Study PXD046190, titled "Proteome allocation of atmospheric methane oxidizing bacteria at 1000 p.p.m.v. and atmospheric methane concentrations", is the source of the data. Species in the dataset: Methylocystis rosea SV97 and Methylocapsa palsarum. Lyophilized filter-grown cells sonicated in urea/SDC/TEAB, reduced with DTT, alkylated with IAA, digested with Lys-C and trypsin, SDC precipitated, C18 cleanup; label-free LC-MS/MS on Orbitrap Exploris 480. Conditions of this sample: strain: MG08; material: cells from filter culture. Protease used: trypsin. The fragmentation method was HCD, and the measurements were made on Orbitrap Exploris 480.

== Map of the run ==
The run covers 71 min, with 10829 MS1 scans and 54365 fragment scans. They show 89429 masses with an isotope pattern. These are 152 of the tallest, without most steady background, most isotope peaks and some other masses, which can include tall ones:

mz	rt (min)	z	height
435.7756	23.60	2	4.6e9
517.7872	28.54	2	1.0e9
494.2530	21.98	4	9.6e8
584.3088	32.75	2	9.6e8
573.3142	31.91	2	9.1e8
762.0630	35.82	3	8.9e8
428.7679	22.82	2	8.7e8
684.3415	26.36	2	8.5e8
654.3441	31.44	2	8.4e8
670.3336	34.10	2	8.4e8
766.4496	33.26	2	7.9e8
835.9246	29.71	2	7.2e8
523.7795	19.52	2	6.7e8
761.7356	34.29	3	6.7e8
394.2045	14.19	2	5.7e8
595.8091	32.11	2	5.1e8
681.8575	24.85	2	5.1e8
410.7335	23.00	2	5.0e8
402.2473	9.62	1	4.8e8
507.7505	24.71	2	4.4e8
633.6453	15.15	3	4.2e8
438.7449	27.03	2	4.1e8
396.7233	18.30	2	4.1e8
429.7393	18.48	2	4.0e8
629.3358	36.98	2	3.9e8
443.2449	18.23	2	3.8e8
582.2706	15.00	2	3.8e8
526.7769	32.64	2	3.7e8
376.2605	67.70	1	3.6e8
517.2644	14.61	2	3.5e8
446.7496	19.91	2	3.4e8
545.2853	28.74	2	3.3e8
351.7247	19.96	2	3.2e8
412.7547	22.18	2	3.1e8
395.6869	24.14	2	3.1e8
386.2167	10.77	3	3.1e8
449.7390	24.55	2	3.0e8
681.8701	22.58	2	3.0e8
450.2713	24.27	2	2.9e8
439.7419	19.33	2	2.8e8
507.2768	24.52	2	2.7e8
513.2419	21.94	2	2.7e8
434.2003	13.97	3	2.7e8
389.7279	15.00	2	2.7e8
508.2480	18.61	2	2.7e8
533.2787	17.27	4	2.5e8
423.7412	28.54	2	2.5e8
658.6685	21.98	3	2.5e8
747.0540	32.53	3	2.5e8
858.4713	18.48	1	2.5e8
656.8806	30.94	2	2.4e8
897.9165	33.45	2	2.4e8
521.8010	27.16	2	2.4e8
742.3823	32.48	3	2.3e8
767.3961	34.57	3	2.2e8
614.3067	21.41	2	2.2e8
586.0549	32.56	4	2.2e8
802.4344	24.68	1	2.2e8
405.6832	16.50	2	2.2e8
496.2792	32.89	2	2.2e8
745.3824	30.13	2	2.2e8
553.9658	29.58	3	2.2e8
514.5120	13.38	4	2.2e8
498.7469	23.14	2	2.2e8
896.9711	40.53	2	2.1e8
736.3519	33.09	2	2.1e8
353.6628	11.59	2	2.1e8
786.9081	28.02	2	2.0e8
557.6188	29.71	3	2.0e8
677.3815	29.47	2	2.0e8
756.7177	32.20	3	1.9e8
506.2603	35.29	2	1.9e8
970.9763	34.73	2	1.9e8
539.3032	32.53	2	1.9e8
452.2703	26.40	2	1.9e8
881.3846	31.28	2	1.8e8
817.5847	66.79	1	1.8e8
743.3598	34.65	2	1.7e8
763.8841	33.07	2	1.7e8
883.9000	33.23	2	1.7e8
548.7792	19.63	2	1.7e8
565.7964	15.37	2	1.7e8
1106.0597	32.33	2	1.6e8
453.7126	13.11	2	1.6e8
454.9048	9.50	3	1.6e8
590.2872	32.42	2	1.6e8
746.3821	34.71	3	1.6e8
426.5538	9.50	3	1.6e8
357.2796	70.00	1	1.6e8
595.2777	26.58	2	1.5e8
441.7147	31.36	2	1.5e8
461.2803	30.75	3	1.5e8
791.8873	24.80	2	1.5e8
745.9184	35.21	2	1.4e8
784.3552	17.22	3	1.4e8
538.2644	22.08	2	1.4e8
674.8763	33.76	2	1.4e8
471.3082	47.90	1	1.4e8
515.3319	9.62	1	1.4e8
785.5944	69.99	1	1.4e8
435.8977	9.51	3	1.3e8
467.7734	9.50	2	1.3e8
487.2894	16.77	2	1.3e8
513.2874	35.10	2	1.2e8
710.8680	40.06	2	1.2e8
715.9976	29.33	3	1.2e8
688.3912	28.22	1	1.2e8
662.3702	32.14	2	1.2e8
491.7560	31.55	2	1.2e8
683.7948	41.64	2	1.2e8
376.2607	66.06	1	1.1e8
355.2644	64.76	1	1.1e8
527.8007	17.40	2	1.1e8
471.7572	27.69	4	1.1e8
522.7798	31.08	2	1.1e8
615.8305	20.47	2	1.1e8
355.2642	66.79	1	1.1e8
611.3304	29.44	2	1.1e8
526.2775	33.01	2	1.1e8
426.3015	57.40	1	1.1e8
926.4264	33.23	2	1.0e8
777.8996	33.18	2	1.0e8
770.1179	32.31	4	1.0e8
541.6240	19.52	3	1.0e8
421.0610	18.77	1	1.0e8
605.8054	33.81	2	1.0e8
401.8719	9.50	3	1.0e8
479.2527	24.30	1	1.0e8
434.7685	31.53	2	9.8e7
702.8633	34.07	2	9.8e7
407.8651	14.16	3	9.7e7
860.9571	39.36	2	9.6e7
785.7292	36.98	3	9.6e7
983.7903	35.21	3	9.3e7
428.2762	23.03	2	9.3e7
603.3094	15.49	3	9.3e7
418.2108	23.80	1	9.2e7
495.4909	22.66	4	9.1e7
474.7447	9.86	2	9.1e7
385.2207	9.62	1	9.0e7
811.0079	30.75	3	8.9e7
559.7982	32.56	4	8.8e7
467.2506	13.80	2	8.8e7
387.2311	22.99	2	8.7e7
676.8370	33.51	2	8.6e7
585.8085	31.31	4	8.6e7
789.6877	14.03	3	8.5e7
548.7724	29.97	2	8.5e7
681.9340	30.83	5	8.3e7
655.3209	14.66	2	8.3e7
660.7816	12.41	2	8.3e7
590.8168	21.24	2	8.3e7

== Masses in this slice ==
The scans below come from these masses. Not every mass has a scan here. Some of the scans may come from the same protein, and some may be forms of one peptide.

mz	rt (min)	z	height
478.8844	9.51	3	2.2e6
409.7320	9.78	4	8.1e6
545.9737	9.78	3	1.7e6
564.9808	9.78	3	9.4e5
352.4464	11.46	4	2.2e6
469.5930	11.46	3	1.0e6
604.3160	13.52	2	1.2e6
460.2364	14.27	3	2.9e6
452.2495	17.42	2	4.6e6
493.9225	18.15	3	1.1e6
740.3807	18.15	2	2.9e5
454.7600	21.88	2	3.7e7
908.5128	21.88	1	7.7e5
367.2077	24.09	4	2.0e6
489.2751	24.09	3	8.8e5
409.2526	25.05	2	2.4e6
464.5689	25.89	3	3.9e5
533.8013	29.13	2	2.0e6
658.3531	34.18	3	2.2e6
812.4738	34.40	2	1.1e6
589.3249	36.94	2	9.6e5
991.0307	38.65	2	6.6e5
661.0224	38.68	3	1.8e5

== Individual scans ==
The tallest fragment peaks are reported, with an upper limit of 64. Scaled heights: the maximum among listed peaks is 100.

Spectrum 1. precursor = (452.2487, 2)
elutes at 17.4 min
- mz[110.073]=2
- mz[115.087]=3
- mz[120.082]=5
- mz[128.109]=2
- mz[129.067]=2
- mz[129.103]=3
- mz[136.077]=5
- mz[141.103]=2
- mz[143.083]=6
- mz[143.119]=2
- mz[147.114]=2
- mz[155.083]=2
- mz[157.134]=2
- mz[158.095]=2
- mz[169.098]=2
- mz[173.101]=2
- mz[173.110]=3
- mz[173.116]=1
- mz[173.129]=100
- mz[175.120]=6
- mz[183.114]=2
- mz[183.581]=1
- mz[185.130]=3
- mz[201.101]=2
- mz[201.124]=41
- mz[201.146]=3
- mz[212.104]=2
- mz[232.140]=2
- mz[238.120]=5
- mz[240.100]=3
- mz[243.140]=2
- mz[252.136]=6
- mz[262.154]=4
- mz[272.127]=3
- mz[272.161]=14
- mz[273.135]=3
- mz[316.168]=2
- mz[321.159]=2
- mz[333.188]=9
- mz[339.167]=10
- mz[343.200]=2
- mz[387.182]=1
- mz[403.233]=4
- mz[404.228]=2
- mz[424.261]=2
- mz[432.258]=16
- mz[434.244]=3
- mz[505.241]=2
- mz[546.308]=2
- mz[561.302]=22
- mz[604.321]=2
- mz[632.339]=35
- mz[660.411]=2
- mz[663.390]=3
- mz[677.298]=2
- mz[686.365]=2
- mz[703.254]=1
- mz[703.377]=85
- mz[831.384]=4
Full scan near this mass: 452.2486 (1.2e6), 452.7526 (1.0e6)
Peptide call: SLAAEVASR (prob. 0.99)
Source protein: 3-oxoacyl-[acyl-carrier-protein] reductase (SAMN05444581_10276, A0A1I3WQI8)
Fragment ions: 115.087 int AA-CO; 143.083 int AA; 157.134 int LA-CO; 158.095 y1-NH3; 173.129 a2; 175.120 y1; 183.114 b2-H2O; 185.130 int LA; 201.124 b2; 262.154 y2; 272.127 int AAE; 272.161 b3; 333.188 y3; 343.200 b4; 432.258 y4; 561.302 y5; 632.339 y6; 703.377 y7

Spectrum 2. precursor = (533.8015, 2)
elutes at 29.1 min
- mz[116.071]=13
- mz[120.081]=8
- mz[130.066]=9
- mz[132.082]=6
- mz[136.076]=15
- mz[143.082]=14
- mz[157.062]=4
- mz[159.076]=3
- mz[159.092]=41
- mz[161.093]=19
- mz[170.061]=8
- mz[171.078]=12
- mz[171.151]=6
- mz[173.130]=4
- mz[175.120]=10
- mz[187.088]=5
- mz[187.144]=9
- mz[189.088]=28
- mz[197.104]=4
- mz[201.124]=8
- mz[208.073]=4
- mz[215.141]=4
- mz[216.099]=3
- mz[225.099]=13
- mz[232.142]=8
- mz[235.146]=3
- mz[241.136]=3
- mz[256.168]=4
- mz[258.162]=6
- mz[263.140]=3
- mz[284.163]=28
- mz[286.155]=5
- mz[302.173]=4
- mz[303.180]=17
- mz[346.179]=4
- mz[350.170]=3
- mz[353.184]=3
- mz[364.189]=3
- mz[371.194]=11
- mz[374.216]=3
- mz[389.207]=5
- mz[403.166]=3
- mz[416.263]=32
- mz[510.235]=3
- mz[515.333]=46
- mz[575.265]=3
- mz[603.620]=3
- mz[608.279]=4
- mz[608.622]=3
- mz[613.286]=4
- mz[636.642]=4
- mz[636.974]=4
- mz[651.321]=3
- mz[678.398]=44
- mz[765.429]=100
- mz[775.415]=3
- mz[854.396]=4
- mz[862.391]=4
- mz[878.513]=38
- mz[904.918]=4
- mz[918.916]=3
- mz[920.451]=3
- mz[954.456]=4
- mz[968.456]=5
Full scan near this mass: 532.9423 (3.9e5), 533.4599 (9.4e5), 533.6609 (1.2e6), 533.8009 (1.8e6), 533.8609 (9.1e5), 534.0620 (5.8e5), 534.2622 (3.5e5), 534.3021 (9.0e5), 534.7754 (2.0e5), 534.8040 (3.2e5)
Peptide call: STLSYVIAGR (prob. 0.99)
Source protein: Fe-S cluster assembly ATPase SufC (sufC, A0ABX6EET5, Methylocystis rosea)
Fragment ions: 136.076 imm(Y); 161.093 a2; 171.078 b2-H2O; 173.130 int LS-CO; 175.120 y1; 187.144 int TL-CO; 189.088 b2; 201.124 int LS; 215.141 int TL; 232.142 y2; 235.146 int YV-CO; 263.140 int YV; 284.163 b3-H2O; 286.155 y3-NH3; 302.173 b3; 303.180 y3; 346.179 int LSY-H2O; 350.170 int SYV; 364.189 int LSY; 371.194 b4-H2O; 374.216 y7-H2O²⁺; 389.207 b4; 416.263 y4; 515.333 y5; 678.398 y6; 765.429 y7; 878.513 y8

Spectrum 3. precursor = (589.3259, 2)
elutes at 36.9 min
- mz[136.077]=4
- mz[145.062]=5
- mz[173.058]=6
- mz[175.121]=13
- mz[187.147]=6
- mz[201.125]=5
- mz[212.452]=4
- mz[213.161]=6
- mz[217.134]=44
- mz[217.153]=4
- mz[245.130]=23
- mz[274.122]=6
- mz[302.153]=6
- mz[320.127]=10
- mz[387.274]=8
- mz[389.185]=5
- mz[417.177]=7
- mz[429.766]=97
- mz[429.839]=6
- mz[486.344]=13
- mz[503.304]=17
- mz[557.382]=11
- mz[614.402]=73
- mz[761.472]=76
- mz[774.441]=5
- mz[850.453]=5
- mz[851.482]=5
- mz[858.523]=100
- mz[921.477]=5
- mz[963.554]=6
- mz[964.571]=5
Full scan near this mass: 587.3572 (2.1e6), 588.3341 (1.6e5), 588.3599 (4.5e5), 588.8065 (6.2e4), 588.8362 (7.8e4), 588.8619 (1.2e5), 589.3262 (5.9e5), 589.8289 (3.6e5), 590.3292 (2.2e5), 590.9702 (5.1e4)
Peptide call: GDFPFGAVIVR (prob. 0.99)
Source protein: tRNA(Arg) A34 adenosine deaminase TadA (SAMN05444581_106136, A0A1I3YRM1)
Fragment ions: 145.062 a2; 173.058 b2; 175.121 y1; 213.161 int VI; 217.134 int FP-CO; 245.130 int FP; 302.153 int PFG; 320.127 b3; 387.274 y3; 389.185 a4; 417.177 b4; 429.766 y8²⁺; 486.344 y4; 503.304 y9²⁺; 557.382 y5; 614.402 y6; 761.472 y7; 858.523 y8

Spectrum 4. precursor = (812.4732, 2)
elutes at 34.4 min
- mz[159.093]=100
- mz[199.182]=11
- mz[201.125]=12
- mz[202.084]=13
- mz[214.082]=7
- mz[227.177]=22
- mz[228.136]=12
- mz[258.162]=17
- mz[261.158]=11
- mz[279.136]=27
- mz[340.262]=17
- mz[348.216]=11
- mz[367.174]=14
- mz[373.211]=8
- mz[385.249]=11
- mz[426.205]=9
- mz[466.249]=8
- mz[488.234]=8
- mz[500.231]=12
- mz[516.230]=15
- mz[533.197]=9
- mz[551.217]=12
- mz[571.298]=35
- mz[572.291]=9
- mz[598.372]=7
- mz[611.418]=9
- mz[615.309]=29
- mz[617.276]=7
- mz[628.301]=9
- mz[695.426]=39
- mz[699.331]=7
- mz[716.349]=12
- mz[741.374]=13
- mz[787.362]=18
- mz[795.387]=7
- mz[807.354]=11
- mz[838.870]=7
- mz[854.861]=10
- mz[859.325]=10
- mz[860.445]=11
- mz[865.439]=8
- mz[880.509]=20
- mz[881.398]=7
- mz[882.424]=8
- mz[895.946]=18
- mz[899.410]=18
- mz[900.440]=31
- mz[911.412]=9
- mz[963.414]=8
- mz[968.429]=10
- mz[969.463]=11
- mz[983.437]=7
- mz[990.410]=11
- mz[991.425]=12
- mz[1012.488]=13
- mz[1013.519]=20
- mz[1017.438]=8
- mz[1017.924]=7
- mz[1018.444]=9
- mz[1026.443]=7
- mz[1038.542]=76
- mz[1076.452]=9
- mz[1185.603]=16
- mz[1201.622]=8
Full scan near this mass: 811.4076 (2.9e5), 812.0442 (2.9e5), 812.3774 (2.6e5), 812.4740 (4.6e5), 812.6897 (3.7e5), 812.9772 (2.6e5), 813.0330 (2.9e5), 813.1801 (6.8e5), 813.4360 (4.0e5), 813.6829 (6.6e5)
Peptide call: LILVTAISPTPAGE(cam)GK (prob. 0.20); LILVTAISPTPAGEGK(cam) (prob. 0.10)
Same sequence; the site is what is uncertain.
Source protein: Formate--tetrahydrofolate ligase (fhs, A0A1I3VSQ1), if the peptide is right
Fragment ions (first sequence): 199.182 a2; 227.177 b2; 340.262 b3; 611.418 b6; 615.309 y6; 699.331 y7-NH3; 716.349 y7; 795.387 y8-H2O; 882.424 y9-H2O; 900.440 y9; 1013.519 y10; 1185.603 y12

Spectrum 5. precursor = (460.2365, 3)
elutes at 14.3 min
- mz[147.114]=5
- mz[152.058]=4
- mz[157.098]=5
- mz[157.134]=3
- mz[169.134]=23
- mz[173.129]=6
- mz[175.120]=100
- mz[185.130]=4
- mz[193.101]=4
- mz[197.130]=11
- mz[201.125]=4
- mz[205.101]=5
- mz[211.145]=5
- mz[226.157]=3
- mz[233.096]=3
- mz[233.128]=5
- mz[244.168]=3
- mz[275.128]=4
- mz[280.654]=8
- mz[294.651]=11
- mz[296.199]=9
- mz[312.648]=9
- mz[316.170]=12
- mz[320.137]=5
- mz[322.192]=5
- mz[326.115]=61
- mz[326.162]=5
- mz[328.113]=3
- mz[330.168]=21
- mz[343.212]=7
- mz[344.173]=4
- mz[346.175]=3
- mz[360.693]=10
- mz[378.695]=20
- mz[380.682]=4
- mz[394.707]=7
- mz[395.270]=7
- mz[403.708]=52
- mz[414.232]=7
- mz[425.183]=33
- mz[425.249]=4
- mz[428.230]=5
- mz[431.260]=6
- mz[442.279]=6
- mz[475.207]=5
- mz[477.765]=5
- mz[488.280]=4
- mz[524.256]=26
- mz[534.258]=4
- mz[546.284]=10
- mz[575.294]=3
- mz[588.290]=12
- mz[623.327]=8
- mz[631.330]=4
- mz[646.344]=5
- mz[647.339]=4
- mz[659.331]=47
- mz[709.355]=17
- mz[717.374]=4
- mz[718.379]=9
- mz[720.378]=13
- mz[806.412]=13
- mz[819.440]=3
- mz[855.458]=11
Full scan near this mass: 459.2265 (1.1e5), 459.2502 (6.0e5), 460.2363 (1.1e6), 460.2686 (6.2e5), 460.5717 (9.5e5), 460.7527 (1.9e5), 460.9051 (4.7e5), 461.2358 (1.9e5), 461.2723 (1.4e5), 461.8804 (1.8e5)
Peptide call: LAHHEAPVVVC(triox)R (prob. 0.90)
Source protein: Formate--tetrahydrofolate ligase (fhs, A0A1I3VSQ1)
Fragment ions: 157.134 a2; 169.134 int PV-CO; 175.120 y1; 185.130 b2; 197.130 int PV; 275.128 int HH; 294.651 b5²⁺; 296.199 int PVV; 322.192 b3; 326.115 y2; 330.168 b6²⁺; 360.693 y6²⁺; 378.695 b7²⁺; 395.270 int PVVV; 425.183 y3; 428.230 b8²⁺; 475.207 int AHHE; 477.765 b9²⁺; 524.256 y4; 588.290 b5; 623.327 y5; 659.331 b6; 720.378 y6; 855.458 b8

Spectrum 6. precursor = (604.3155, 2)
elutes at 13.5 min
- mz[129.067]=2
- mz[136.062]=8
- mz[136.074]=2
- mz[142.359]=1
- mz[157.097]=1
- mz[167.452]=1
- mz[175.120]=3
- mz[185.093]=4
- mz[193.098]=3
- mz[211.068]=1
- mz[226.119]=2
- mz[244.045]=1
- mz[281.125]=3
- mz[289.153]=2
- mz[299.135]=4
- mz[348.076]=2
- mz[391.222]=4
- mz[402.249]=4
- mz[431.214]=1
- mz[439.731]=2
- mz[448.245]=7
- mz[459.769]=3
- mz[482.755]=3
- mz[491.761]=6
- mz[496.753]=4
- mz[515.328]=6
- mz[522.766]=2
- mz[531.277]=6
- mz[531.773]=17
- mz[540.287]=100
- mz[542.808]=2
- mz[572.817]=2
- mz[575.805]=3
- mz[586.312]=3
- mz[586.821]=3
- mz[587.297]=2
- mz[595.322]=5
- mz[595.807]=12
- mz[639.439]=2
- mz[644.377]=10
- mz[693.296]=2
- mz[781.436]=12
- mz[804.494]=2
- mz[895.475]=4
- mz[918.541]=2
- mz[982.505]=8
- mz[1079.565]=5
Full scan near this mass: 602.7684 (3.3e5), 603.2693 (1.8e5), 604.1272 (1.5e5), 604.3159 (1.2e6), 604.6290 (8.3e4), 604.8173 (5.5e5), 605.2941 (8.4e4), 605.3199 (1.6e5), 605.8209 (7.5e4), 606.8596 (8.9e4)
Peptide call: no peptide assigned

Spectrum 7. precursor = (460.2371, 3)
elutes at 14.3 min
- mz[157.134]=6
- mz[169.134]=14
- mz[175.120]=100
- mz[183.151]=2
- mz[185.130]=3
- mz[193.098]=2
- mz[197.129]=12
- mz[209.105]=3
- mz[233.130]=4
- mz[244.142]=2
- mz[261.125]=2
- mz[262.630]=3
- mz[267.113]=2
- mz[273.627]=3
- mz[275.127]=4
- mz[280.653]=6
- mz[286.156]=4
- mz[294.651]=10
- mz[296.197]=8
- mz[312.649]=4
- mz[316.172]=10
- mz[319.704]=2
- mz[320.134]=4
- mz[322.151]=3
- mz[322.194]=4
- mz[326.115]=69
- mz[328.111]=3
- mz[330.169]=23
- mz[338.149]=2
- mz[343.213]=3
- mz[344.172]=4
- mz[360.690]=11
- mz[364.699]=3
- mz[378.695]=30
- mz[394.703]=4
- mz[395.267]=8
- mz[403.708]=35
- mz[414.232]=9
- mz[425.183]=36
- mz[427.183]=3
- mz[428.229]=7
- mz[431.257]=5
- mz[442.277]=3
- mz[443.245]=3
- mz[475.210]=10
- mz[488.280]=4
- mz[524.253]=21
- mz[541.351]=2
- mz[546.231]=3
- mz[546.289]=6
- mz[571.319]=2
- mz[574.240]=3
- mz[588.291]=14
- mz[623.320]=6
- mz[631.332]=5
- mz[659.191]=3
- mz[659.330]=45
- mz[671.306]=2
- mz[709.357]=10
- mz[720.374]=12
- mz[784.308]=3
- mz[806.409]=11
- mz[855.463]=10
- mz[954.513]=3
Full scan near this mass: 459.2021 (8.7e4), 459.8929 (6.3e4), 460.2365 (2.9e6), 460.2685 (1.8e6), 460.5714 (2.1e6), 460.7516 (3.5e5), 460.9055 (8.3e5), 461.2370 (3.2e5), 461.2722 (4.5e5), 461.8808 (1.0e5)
The same precursor as scan 5 and at about the same time. The peaks in common include that scan's b8²⁺, y1, y2, y3, y4, y5, y6 and y6²⁺.
Peptide call: LAHHEAPVVVC(triox)R (prob. 0.90)
Source protein: Formate--tetrahydrofolate ligase (fhs, A0A1I3VSQ1)
Fragment ions: 157.134 a2; 169.134 int PV-CO; 175.120 y1; 185.130 b2; 197.129 int PV; 209.105 int AH; 262.630 y4²⁺; 267.113 int HE; 275.127 int HH; 294.651 b5²⁺; 296.197 int PVV; 326.115 y2; 330.169 b6²⁺; 338.149 int HEA; 360.690 y6²⁺; 378.695 b7²⁺; 395.267 int PVVV; 425.183 y3; 428.229 b8²⁺; 475.210 int AHHE; 524.253 y4; 588.291 b5; 623.320 y5; 631.332 a6; 659.330 b6; 720.374 y6; 954.513 b9

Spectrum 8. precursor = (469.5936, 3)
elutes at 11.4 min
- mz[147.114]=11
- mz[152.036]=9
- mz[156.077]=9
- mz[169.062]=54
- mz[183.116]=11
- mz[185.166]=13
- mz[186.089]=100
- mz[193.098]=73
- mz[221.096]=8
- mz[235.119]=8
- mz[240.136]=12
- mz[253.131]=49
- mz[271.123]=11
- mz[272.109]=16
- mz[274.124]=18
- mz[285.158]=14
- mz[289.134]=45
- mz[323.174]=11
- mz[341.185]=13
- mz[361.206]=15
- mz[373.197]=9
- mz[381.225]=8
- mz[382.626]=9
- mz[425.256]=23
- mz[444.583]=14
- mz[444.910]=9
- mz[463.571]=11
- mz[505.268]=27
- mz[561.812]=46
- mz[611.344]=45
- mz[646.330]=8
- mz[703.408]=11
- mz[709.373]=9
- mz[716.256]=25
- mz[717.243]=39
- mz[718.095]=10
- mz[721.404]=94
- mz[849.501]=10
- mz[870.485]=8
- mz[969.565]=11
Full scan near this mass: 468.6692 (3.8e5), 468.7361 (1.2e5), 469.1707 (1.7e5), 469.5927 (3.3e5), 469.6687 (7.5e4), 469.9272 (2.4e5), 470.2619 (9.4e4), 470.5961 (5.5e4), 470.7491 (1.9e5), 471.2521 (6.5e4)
Peptide call: GQVLC(cam)KPGSVKPH (prob. 0.99)
Source protein: Elongation factor Tu (tuf, A0A1I3YCY5)
Fragment ions: 156.077 y1; 169.062 b2-NH3; 186.089 b2; 235.119 y2-H2O; 253.131 y2; 274.124 int LC(cam); 285.158 b3; 289.134 int C(cam)K; 341.185 int PGSV; 361.206 y7²⁺; 381.225 y3; 425.256 y8²⁺; 505.268 y9²⁺; 561.812 y10²⁺; 611.344 y11²⁺; 721.404 y7; 849.501 y8

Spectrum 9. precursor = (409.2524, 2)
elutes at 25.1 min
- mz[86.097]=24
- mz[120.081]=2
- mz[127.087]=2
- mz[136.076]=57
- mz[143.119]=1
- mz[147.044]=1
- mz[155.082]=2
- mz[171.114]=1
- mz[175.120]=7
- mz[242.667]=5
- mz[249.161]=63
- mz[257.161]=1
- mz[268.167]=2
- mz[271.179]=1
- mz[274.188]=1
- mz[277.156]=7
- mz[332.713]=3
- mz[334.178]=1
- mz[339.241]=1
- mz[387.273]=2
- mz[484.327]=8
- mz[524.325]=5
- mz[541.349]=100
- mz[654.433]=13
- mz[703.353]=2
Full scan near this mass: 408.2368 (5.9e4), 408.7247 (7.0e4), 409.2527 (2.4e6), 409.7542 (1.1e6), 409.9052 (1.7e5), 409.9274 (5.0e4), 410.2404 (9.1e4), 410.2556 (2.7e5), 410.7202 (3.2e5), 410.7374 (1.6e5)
Peptide call: YIGPLVR (prob. 0.99)
Source protein: NADH-quinone oxidoreductase (SAMN05444581_102326, A0A1I3X2P2)
Fragment ions: 86.097 imm(L/I); 127.087 int GP-CO; 136.076 imm(Y); 143.119 int IG-CO; 155.082 int GP; 171.114 int IG; 175.120 y1; 242.667 y4²⁺; 249.161 a2; 257.161 y2-NH3; 268.167 int IGP; 271.179 y5²⁺; 274.188 y2; 277.156 b2; 334.178 b3; 387.273 y3; 484.327 y4; 524.325 y5-NH3; 541.349 y5; 654.433 y6

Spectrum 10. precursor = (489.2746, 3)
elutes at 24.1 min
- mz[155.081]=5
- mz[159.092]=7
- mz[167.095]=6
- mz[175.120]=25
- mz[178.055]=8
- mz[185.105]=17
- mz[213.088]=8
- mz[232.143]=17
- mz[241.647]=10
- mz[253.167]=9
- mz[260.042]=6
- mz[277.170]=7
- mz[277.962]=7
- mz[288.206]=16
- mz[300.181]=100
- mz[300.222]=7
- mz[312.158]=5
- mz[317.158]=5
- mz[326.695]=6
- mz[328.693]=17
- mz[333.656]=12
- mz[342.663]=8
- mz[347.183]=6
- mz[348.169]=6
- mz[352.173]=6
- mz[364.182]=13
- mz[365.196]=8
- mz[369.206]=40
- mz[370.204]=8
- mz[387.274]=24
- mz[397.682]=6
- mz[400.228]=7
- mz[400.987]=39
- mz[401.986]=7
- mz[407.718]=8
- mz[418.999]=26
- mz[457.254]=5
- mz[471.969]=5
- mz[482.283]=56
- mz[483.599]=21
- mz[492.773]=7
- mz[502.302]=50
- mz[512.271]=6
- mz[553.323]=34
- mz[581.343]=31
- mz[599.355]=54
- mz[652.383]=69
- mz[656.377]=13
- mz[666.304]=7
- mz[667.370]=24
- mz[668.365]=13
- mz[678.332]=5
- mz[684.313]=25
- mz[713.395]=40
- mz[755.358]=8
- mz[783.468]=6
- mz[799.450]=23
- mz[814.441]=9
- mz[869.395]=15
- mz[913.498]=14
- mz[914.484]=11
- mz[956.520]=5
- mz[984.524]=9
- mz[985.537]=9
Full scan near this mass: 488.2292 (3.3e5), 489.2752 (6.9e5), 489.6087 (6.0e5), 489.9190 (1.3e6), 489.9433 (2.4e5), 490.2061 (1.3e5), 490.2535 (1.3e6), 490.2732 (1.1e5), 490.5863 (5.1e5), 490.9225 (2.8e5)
Peptide call: LRPDVAFNALHGR (prob. 0.99)
Source protein: D-alanine--D-alanine ligase (ddl, A0A1I4BJQ0)
Fragment ions: 175.120 y1; 185.105 y3²⁺; 213.088 int PD; 232.143 y2; 241.647 y4²⁺; 253.167 b2-NH3; 277.170 y5²⁺; 312.158 int PDV; 326.695 b6²⁺; 352.173 y3-NH3; 369.206 y3; 400.228 b7²⁺; 407.718 y7²⁺; 457.254 b8²⁺; 482.283 y4; 483.599 prec-NH3³⁺; 492.773 b9²⁺; 553.323 y5; 581.343 b5; 652.383 b6; 667.370 y6; 668.365 y12-NH3²⁺; 799.450 b7; 814.441 y7; 913.498 b8; 984.524 b9

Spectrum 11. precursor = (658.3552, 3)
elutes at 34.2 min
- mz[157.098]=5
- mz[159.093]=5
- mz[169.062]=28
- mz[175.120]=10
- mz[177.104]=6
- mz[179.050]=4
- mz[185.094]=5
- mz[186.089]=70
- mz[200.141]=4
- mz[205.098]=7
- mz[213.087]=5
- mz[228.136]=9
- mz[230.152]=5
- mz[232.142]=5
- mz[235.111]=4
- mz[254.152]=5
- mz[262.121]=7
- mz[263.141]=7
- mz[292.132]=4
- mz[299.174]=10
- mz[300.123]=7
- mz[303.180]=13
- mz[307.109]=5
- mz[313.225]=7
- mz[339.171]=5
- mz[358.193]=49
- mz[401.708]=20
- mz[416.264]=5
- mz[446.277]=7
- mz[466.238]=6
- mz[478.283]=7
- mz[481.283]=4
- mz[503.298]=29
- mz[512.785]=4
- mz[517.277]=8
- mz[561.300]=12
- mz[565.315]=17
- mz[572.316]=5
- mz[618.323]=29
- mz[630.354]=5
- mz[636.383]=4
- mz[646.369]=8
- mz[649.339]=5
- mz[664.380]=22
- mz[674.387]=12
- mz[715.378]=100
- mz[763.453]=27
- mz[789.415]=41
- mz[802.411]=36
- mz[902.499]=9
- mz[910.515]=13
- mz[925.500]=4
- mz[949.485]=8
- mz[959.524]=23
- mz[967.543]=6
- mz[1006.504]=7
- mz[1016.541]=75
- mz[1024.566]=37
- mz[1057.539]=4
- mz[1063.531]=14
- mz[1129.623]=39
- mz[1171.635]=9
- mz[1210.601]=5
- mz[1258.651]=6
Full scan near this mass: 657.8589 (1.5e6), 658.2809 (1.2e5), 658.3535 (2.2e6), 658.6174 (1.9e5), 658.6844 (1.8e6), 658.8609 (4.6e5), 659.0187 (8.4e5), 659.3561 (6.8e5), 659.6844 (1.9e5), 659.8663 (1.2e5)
Peptide call: IGAVHSVVFGGFSPDSLAGR (prob. 0.90)
Source protein: Acetyl-coenzyme A synthetase (acs, A0ABX6EJQ9, Methylocystis rosea)
Fragment ions: 157.098 int SP-CO; 175.120 y1; 177.104 int FG-CO; 185.094 int SP; 205.098 int FG; 213.087 int PD; 228.136 int GAV; 232.142 y2; 235.111 int FS; 262.121 int FGG; 292.132 int GFS; 300.123 int SPD; 303.180 y3; 358.193 y7²⁺; 401.708 y8²⁺; 416.264 y4; 466.238 y9-H2O²⁺; 478.283 b5; 503.298 y5; 512.785 b11²⁺; 565.315 b6; 618.323 y6; 646.369 b7-H2O; 664.380 b7; 715.378 y7; 763.453 b8; 802.411 y8; 910.515 b9; 949.485 y9; 967.543 b10; 1006.504 y10; 1024.566 b11; 1063.531 y11; 1171.635 b12; 1210.601 y12

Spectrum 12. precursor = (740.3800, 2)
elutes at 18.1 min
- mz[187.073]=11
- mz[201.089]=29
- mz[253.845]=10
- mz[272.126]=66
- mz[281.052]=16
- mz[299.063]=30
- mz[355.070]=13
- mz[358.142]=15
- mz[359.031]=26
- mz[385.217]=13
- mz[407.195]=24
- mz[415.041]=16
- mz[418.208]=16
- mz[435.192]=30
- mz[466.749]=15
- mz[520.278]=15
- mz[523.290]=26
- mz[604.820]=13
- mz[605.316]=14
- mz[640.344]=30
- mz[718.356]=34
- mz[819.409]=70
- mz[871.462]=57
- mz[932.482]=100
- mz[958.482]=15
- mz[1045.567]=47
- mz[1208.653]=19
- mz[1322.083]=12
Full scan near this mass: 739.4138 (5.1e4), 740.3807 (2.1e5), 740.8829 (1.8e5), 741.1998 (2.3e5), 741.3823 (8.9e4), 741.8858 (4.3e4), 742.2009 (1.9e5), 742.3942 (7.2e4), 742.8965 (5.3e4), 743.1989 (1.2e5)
Peptide call: AEAYILTK(cam)DEGGR (prob. 0.45); AEAYILTKD(cam)EGGR (prob. 0.25)
Same sequence; the site is what is uncertain.
Source protein: Elongation factor Tu (tuf, A0A1I3YCY5), if the peptide is right
Fragment ions (first sequence): 187.073 int EG; 201.089 b2; 272.126 b3; 407.195 a4; 418.208 y4; 435.192 b4; 466.749 y8²⁺; 523.290 y9²⁺; 604.820 y10²⁺; 605.316 y10²⁺ 13C; 640.344 y11²⁺; 718.356 y6; 819.409 y7; 932.482 y8; 1045.567 y9; 1208.653 y10

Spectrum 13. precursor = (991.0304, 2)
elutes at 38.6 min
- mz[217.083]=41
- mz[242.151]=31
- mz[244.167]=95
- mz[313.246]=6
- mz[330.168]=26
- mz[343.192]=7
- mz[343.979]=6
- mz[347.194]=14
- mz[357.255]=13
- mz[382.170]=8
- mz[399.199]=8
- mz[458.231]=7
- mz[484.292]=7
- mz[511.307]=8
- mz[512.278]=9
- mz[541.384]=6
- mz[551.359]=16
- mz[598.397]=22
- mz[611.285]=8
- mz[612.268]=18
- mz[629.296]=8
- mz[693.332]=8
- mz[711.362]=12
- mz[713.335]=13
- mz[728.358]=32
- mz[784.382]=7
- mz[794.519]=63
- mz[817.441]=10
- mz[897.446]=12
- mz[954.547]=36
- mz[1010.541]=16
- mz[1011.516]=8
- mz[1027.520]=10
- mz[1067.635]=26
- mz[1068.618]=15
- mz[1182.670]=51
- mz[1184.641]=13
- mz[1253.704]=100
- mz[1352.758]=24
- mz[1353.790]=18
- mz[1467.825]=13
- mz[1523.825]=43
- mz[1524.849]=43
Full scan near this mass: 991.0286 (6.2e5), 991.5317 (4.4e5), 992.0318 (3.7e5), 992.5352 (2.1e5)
Peptide call: SELQGNVADLC(cam)PVGALLPK (prob. 0.99)
Source protein: NADH-quinone oxidoreductase (SAMN05444581_102326, A0A1I3X2P2)
Fragment ions: 217.083 b2; 242.151 int LQ; 244.167 y2; 330.168 b3; 357.255 y3; 399.199 int QGNV; 458.231 b4; 541.384 y5; 551.359 int PVGALL; 598.397 y6; 611.285 b6-H2O; 612.268 b6-NH3; 629.296 b6; 728.358 b7; 794.519 y8; 817.441 y16-H2O²⁺; 954.547 y9; 1027.520 b10; 1067.635 y10; 1182.670 y11; 1253.704 y12; 1352.758 y13; 1523.825 y15

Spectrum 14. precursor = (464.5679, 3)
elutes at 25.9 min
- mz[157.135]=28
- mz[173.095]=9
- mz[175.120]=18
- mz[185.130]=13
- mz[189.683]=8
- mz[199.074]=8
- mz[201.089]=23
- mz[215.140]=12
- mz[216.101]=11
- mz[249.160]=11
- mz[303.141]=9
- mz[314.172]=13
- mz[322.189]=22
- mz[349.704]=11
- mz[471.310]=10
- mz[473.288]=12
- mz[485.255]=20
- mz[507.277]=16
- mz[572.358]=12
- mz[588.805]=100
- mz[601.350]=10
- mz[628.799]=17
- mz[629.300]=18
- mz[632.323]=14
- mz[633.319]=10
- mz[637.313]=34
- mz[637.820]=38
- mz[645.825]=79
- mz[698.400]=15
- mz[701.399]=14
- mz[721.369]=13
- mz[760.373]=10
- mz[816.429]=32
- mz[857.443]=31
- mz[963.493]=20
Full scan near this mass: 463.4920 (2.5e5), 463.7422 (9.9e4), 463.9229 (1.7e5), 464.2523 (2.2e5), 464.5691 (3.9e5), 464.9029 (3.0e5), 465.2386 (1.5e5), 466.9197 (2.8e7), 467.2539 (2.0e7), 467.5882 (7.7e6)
Peptide call: TNYRPQFYFR (prob. 0.99)
Source protein: Elongation factor Tu (tuf, A0A1I3YCY5)
Fragment ions: 175.120 y1; 199.074 b2-NH3; 216.101 b2; 322.189 y2; 485.255 y3; 507.277 y7²⁺; 588.805 y8²⁺; 632.323 b5; 637.313 y9-NH3²⁺; 637.820 y9-NH3²⁺ 13C; 645.825 y9²⁺; 760.373 b6; 857.443 y6

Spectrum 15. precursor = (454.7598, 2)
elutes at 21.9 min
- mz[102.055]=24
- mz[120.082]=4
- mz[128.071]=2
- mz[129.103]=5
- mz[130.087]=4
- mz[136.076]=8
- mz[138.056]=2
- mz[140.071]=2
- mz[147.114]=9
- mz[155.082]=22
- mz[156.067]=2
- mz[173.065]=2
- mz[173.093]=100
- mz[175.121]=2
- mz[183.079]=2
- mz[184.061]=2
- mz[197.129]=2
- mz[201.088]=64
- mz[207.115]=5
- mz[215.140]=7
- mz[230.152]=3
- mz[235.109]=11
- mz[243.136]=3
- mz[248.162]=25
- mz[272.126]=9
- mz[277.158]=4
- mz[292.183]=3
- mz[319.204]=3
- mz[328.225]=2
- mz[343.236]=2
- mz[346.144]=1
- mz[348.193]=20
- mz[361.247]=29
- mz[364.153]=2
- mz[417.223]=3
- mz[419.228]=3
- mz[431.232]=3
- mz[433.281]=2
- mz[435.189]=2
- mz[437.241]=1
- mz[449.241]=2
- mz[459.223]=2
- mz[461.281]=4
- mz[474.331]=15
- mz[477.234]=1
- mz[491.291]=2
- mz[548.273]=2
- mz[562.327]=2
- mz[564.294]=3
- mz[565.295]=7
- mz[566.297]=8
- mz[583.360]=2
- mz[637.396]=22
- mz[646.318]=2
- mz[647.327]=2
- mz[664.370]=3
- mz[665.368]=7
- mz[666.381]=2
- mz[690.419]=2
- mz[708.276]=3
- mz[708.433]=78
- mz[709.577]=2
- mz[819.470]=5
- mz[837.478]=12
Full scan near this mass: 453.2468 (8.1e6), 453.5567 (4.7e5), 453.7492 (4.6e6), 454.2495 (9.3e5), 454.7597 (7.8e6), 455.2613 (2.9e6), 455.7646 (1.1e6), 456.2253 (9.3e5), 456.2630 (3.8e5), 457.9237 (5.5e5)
Peptide call: AEAYILTK (prob. 0.99)
Source protein: Elongation factor Tu (tuf, A0A1I3YCY5)
Fragment ions: 102.055 imm(E); 129.103 y1-H2O; 130.087 y1-NH3; 136.076 imm(Y); 147.114 y1; 173.093 a2; 183.079 b2-H2O; 197.129 int LT-H2O; 201.088 b2; 207.115 int AY-CO; 215.140 int LT; 230.152 y2-H2O; 235.109 int AY; 248.162 y2; 272.126 b3; 277.158 int YI; 319.204 y5²⁺; 328.225 int ILT; 343.236 y3-H2O; 346.144 int EAY-H2O; 348.193 int AYI; 361.247 y3; 364.153 int EAY; 435.189 b4; 461.281 int AYIL; 474.331 y4; 477.234 int EAYI; 491.291 int YILT; 548.273 b5; 637.396 y5; 690.419 y6-H2O; 708.433 y6; 819.470 y7-H2O; 837.478 y7

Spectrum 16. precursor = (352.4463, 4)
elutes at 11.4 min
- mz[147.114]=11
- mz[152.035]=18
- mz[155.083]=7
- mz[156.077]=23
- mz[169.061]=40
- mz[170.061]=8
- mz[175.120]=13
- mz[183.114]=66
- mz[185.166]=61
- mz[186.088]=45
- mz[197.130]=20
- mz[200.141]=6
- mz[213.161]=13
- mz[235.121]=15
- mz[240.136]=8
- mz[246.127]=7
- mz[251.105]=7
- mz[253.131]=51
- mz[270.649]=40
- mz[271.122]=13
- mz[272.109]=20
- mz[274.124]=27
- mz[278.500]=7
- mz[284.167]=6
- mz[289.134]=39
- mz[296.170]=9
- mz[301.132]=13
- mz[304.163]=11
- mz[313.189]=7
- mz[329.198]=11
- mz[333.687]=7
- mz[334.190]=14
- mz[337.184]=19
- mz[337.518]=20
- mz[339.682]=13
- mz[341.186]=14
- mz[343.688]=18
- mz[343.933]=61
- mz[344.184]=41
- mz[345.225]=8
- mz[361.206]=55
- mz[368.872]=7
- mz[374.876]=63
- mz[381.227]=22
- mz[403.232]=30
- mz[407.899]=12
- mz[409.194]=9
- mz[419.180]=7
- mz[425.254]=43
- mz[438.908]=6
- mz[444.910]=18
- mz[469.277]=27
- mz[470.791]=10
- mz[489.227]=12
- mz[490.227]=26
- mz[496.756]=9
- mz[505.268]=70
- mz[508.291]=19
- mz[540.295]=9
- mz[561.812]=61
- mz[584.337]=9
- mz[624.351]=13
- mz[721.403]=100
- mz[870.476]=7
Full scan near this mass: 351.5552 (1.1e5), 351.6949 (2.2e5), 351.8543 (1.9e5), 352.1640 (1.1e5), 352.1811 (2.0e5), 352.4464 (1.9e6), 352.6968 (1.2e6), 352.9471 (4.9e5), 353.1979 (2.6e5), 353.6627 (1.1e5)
Same neutral mass as scan 8, at another charge and at about the same time. Shared peaks include that scan's y1, y2, y3, y7, y7²⁺, y8²⁺, y9²⁺ and y10²⁺.
Peptide call: GQVLC(cam)KPGSVKPH (prob. 0.99)
Source protein: Elongation factor Tu (tuf, A0A1I3YCY5)
Fragment ions: 155.083 int PG; 156.077 y1; 169.061 b2-NH3; 185.166 int VL-CO; 186.088 b2; 213.161 int VL; 235.121 y2-H2O; 246.127 int LC(cam)-CO; 253.131 y2; 274.124 int LC(cam); 284.167 y5²⁺; 289.134 int C(cam)K; 304.163 y6-NH3²⁺; 337.184 y9³⁺; 337.518 y9³⁺ 13C; 341.186 int PGSV; 343.688 b6²⁺; 361.206 y7²⁺; 374.876 y10³⁺; 381.227 y3; 407.899 y11³⁺; 425.254 y8²⁺; 469.277 int PGSVK; 496.756 y9-NH3²⁺; 505.268 y9²⁺; 561.812 y10²⁺; 624.351 y6; 721.403 y7

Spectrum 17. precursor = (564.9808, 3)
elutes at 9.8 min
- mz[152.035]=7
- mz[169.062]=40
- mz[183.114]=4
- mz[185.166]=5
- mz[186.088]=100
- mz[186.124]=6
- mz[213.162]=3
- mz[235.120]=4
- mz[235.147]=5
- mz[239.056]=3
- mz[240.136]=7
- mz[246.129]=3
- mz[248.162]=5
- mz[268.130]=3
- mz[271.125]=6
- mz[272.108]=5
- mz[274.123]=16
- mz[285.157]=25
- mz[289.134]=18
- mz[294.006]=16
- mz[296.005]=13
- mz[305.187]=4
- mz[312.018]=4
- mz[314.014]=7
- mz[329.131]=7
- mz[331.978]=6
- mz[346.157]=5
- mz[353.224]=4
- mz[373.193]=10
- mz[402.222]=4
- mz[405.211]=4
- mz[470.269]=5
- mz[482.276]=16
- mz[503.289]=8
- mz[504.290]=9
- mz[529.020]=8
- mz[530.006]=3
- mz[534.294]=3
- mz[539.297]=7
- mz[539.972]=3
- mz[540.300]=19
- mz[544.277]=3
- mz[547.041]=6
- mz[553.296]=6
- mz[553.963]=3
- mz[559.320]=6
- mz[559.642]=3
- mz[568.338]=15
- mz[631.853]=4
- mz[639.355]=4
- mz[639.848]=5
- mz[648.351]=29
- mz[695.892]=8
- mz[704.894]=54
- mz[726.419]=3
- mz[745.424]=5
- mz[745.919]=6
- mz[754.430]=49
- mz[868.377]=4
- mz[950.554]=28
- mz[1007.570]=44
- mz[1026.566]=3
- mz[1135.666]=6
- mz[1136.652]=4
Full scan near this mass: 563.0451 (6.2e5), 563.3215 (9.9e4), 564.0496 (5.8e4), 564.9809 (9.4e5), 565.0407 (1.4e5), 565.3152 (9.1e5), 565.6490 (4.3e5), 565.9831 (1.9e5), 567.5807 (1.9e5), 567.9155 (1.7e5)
Compared with scan 8, the neutral mass is about 286.16 Da heavier. The peaks in common include that scan's b2 and b3. Shifted by that mass, divided by the ion's charge: scan 8's y7 to 1007.570 (y9 here), y7²⁺ to 504.290 (y9²⁺ here), y8 to 1135.666 (y10 here), y8²⁺ to 568.338 (y10²⁺ here), y9²⁺ to 648.351 (y11²⁺ here).
Peptide call: GQVLC(cam)KPGSVK(cam)PHTK (prob. 0.55); GQVLC(cam)KPGSVKPH(cam)TK (prob. 0.10)
Same sequence; the site is what is uncertain.
Source protein: Elongation factor Tu (tuf, A0A1I3YCY5), if the peptide is right
Fragment ions (first sequence): 169.062 b2-NH3; 185.166 int VL-CO; 186.088 b2; 213.162 int VL; 235.120 int PH; 246.129 int LC(cam)-CO; 248.162 y2; 268.130 b3-NH3; 274.123 int LC(cam); 285.157 b3; 289.134 int C(cam)K; 373.193 int VLC(cam); 402.222 int LC(cam)K; 470.269 y12³⁺; 482.276 y4; 503.289 y13³⁺; 504.290 y9²⁺; 568.338 y10²⁺; 648.351 y11²⁺; 695.892 y12-H2O²⁺; 704.894 y12²⁺; 745.424 y13-H2O²⁺; 745.919 y13-NH3²⁺; 754.430 y13²⁺; 1007.570 y9; 1135.666 y10

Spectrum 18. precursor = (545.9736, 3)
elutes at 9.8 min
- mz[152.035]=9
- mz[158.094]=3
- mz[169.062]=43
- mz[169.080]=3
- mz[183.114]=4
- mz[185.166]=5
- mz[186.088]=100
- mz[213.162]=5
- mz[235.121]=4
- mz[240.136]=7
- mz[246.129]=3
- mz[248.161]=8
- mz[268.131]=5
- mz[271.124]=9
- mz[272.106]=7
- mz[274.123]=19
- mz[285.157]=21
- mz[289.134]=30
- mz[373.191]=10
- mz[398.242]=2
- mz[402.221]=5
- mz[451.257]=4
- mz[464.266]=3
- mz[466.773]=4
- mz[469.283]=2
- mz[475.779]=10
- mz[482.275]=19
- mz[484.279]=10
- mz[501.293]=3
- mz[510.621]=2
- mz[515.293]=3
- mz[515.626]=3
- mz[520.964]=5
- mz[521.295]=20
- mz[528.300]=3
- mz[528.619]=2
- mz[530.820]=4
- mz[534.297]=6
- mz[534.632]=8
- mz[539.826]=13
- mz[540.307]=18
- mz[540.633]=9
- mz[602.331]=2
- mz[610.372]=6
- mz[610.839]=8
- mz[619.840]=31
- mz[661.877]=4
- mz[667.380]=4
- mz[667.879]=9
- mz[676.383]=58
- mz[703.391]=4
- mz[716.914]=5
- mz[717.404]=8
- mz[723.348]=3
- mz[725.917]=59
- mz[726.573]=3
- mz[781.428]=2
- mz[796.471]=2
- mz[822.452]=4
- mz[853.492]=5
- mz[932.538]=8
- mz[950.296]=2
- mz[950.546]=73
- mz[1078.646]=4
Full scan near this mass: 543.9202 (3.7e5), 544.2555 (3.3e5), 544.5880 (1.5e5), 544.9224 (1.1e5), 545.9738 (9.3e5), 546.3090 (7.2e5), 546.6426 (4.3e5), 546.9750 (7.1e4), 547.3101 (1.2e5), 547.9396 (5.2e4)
Against scan 8, this peptide measures about 229.14 Da heavier. Shared peaks include scan 8's b2 and b3. Moved by the same mass, divided by the ion's charge: that scan's y2 to 482.275 (y4 here), y3 to 610.372 (y5 here), y7 to 950.546 (y9 here), y7²⁺ to 475.779 (y9²⁺ here), y8 to 1078.646 (y10 here).
Peptide call: GQVLC(cam)KPGSVKPHTK (prob. 0.99)
Source protein: Elongation factor Tu (tuf, A0A1I3YCY5)
Fragment ions: 158.094 a2; 169.062 b2-NH3; 185.166 int VL-CO; 186.088 b2; 213.162 int VL; 235.121 int PH; 246.129 int LC(cam)-CO; 248.161 y2; 268.131 b3-NH3; 274.123 int LC(cam); 285.157 b3; 289.134 int C(cam)K; 373.191 int VLC(cam); 398.242 b4; 402.221 int LC(cam)K; 451.257 y12³⁺; 464.266 y4-H2O; 466.773 y9-H2O²⁺; 469.283 int PGSVK; 475.779 y9²⁺; 482.275 y4; 484.279 y13³⁺; 530.820 y10-H2O²⁺; 539.826 y10²⁺; 610.372 y5; 610.839 y11-H2O²⁺; 619.840 y11²⁺; 667.380 y12-H2O²⁺; 676.383 y12²⁺; 716.914 y13-H2O²⁺; 717.404 y13-NH3²⁺; 725.917 y13²⁺; 781.428 y14-NH3²⁺; 796.471 y7; 853.492 y8; 932.538 y9-H2O; 950.546 y9; 1078.646 y10

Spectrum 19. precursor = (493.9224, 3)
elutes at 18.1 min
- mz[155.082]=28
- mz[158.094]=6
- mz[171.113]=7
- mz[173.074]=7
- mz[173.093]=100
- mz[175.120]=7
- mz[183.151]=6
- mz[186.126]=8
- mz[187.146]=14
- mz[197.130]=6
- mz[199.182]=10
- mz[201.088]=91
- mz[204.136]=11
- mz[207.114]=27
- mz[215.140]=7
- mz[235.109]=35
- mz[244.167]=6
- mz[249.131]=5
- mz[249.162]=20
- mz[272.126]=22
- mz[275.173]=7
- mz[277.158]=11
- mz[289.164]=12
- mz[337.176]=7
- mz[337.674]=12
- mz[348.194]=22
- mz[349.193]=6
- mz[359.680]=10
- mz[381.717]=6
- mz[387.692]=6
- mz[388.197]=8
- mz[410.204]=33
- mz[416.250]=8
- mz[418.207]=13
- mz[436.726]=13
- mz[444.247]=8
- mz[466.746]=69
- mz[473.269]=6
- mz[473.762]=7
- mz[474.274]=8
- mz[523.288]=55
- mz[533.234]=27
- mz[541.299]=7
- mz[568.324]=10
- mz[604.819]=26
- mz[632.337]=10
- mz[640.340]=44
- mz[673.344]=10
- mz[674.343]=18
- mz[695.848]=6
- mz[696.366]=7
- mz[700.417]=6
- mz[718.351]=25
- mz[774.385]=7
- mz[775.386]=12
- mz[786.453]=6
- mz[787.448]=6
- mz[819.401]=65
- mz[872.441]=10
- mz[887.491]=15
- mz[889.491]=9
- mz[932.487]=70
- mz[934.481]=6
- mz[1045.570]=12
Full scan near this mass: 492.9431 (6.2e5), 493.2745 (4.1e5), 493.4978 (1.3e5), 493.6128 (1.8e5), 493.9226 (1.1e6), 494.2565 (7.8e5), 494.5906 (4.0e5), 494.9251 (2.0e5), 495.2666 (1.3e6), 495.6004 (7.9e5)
Against scan 15, the neutral mass is about 571.24 Da heavier. The peaks in common include that scan's b2 and b3. Moved by the same mass, divided by the ion's charge: that scan's y1 to 718.351 (y6 here), y2 to 819.401 (y7 here), y3 to 932.487 (y8 here), y4 to 1045.570 (y9 here), y5²⁺ to 604.819 (y10²⁺ here).
Peptide call: AEAYILTK(cam)DEGGR (prob. 0.90)
Source protein: Elongation factor Tu (tuf, A0A1I3YCY5)
Fragment ions: 158.094 y1-NH3; 173.093 a2; 175.120 y1; 187.146 int LT-CO; 197.130 int LT-H2O; 201.088 b2; 207.114 int AY-CO; 215.140 int LT; 235.109 int AY; 249.162 int YI-CO; 272.126 b3; 277.158 int YI; 289.164 y3; 348.194 int AYI; 359.680 y6²⁺; 410.204 y7²⁺; 418.207 y4; 466.746 y8²⁺; 523.288 y9²⁺; 533.234 y5; 604.819 y10²⁺; 640.340 y11²⁺; 718.351 y6; 819.401 y7; 932.487 y8; 1045.570 y9

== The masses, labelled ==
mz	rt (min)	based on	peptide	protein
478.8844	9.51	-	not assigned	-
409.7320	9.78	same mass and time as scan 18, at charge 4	GQVLC(cam)KPGSVKPHTK	tuf
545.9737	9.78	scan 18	GQVLC(cam)KPGSVKPHTK	tuf
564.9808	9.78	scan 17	GQVLC(cam)KPGSVK(cam)PHTK (uncertain)	tuf, if the peptide is right
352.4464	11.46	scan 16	GQVLC(cam)KPGSVKPH	tuf
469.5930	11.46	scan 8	GQVLC(cam)KPGSVKPH	tuf
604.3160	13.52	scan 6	not assigned	-
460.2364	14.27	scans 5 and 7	LAHHEAPVVVC(triox)R	fhs
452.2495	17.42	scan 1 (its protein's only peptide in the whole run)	SLAAEVASR	3-oxoacyl-[acyl-carrier-protein] reductase (A0A1I3WQI8) (rests on one peptide)
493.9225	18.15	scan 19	AEAYILTK(cam)DEGGR	tuf
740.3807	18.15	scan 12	AEAYILTK(cam)DEGGR (only a guess)	tuf, if the peptide is right
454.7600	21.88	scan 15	AEAYILTK	tuf
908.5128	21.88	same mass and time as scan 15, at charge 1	AEAYILTK	tuf
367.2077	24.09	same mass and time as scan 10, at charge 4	LRPDVAFNALHGR	ddl
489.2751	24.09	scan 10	LRPDVAFNALHGR	ddl
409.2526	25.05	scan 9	YIGPLVR	NADH-quinone oxidoreductase (A0A1I3X2P2)
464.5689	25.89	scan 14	TNYRPQFYFR	tuf
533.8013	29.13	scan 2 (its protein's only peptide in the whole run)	STLSYVIAGR	sufC (rests on one peptide)
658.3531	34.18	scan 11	IGAVHSVVFGGFSPDSLAGR	acs
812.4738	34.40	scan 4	LILVTAISPTPAGE(cam)GK (only a guess)	fhs, if the peptide is right
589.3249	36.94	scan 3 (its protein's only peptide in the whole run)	GDFPFGAVIVR	tRNA(Arg) A34 adenosine deaminase TadA (A0A1I3YRM1) (rests on one peptide)
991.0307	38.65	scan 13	SELQGNVADLC(cam)PVGALLPK	NADH-quinone oxidoreductase (A0A1I3X2P2)
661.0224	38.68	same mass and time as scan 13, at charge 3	SELQGNVADLC(cam)PVGALLPK	NADH-quinone oxidoreductase (A0A1I3X2P2)

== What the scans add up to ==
- Scans 8, 14, 15, 16, 18 and 19: 5 peptides of Elongation factor Tu (tuf, A0A1I3YCY5). These scans cover residues 292-306, 309-321 and 327-336 of its 396 residues. Scans 12 and 17 may belong here too.
- Scans 9 and 13: 2 peptides of NADH-quinone oxidoreductase (SAMN05444581_102326, A0A1I3X2P2). These scans cover residues 143-149 and 195-213 of its 687 residues.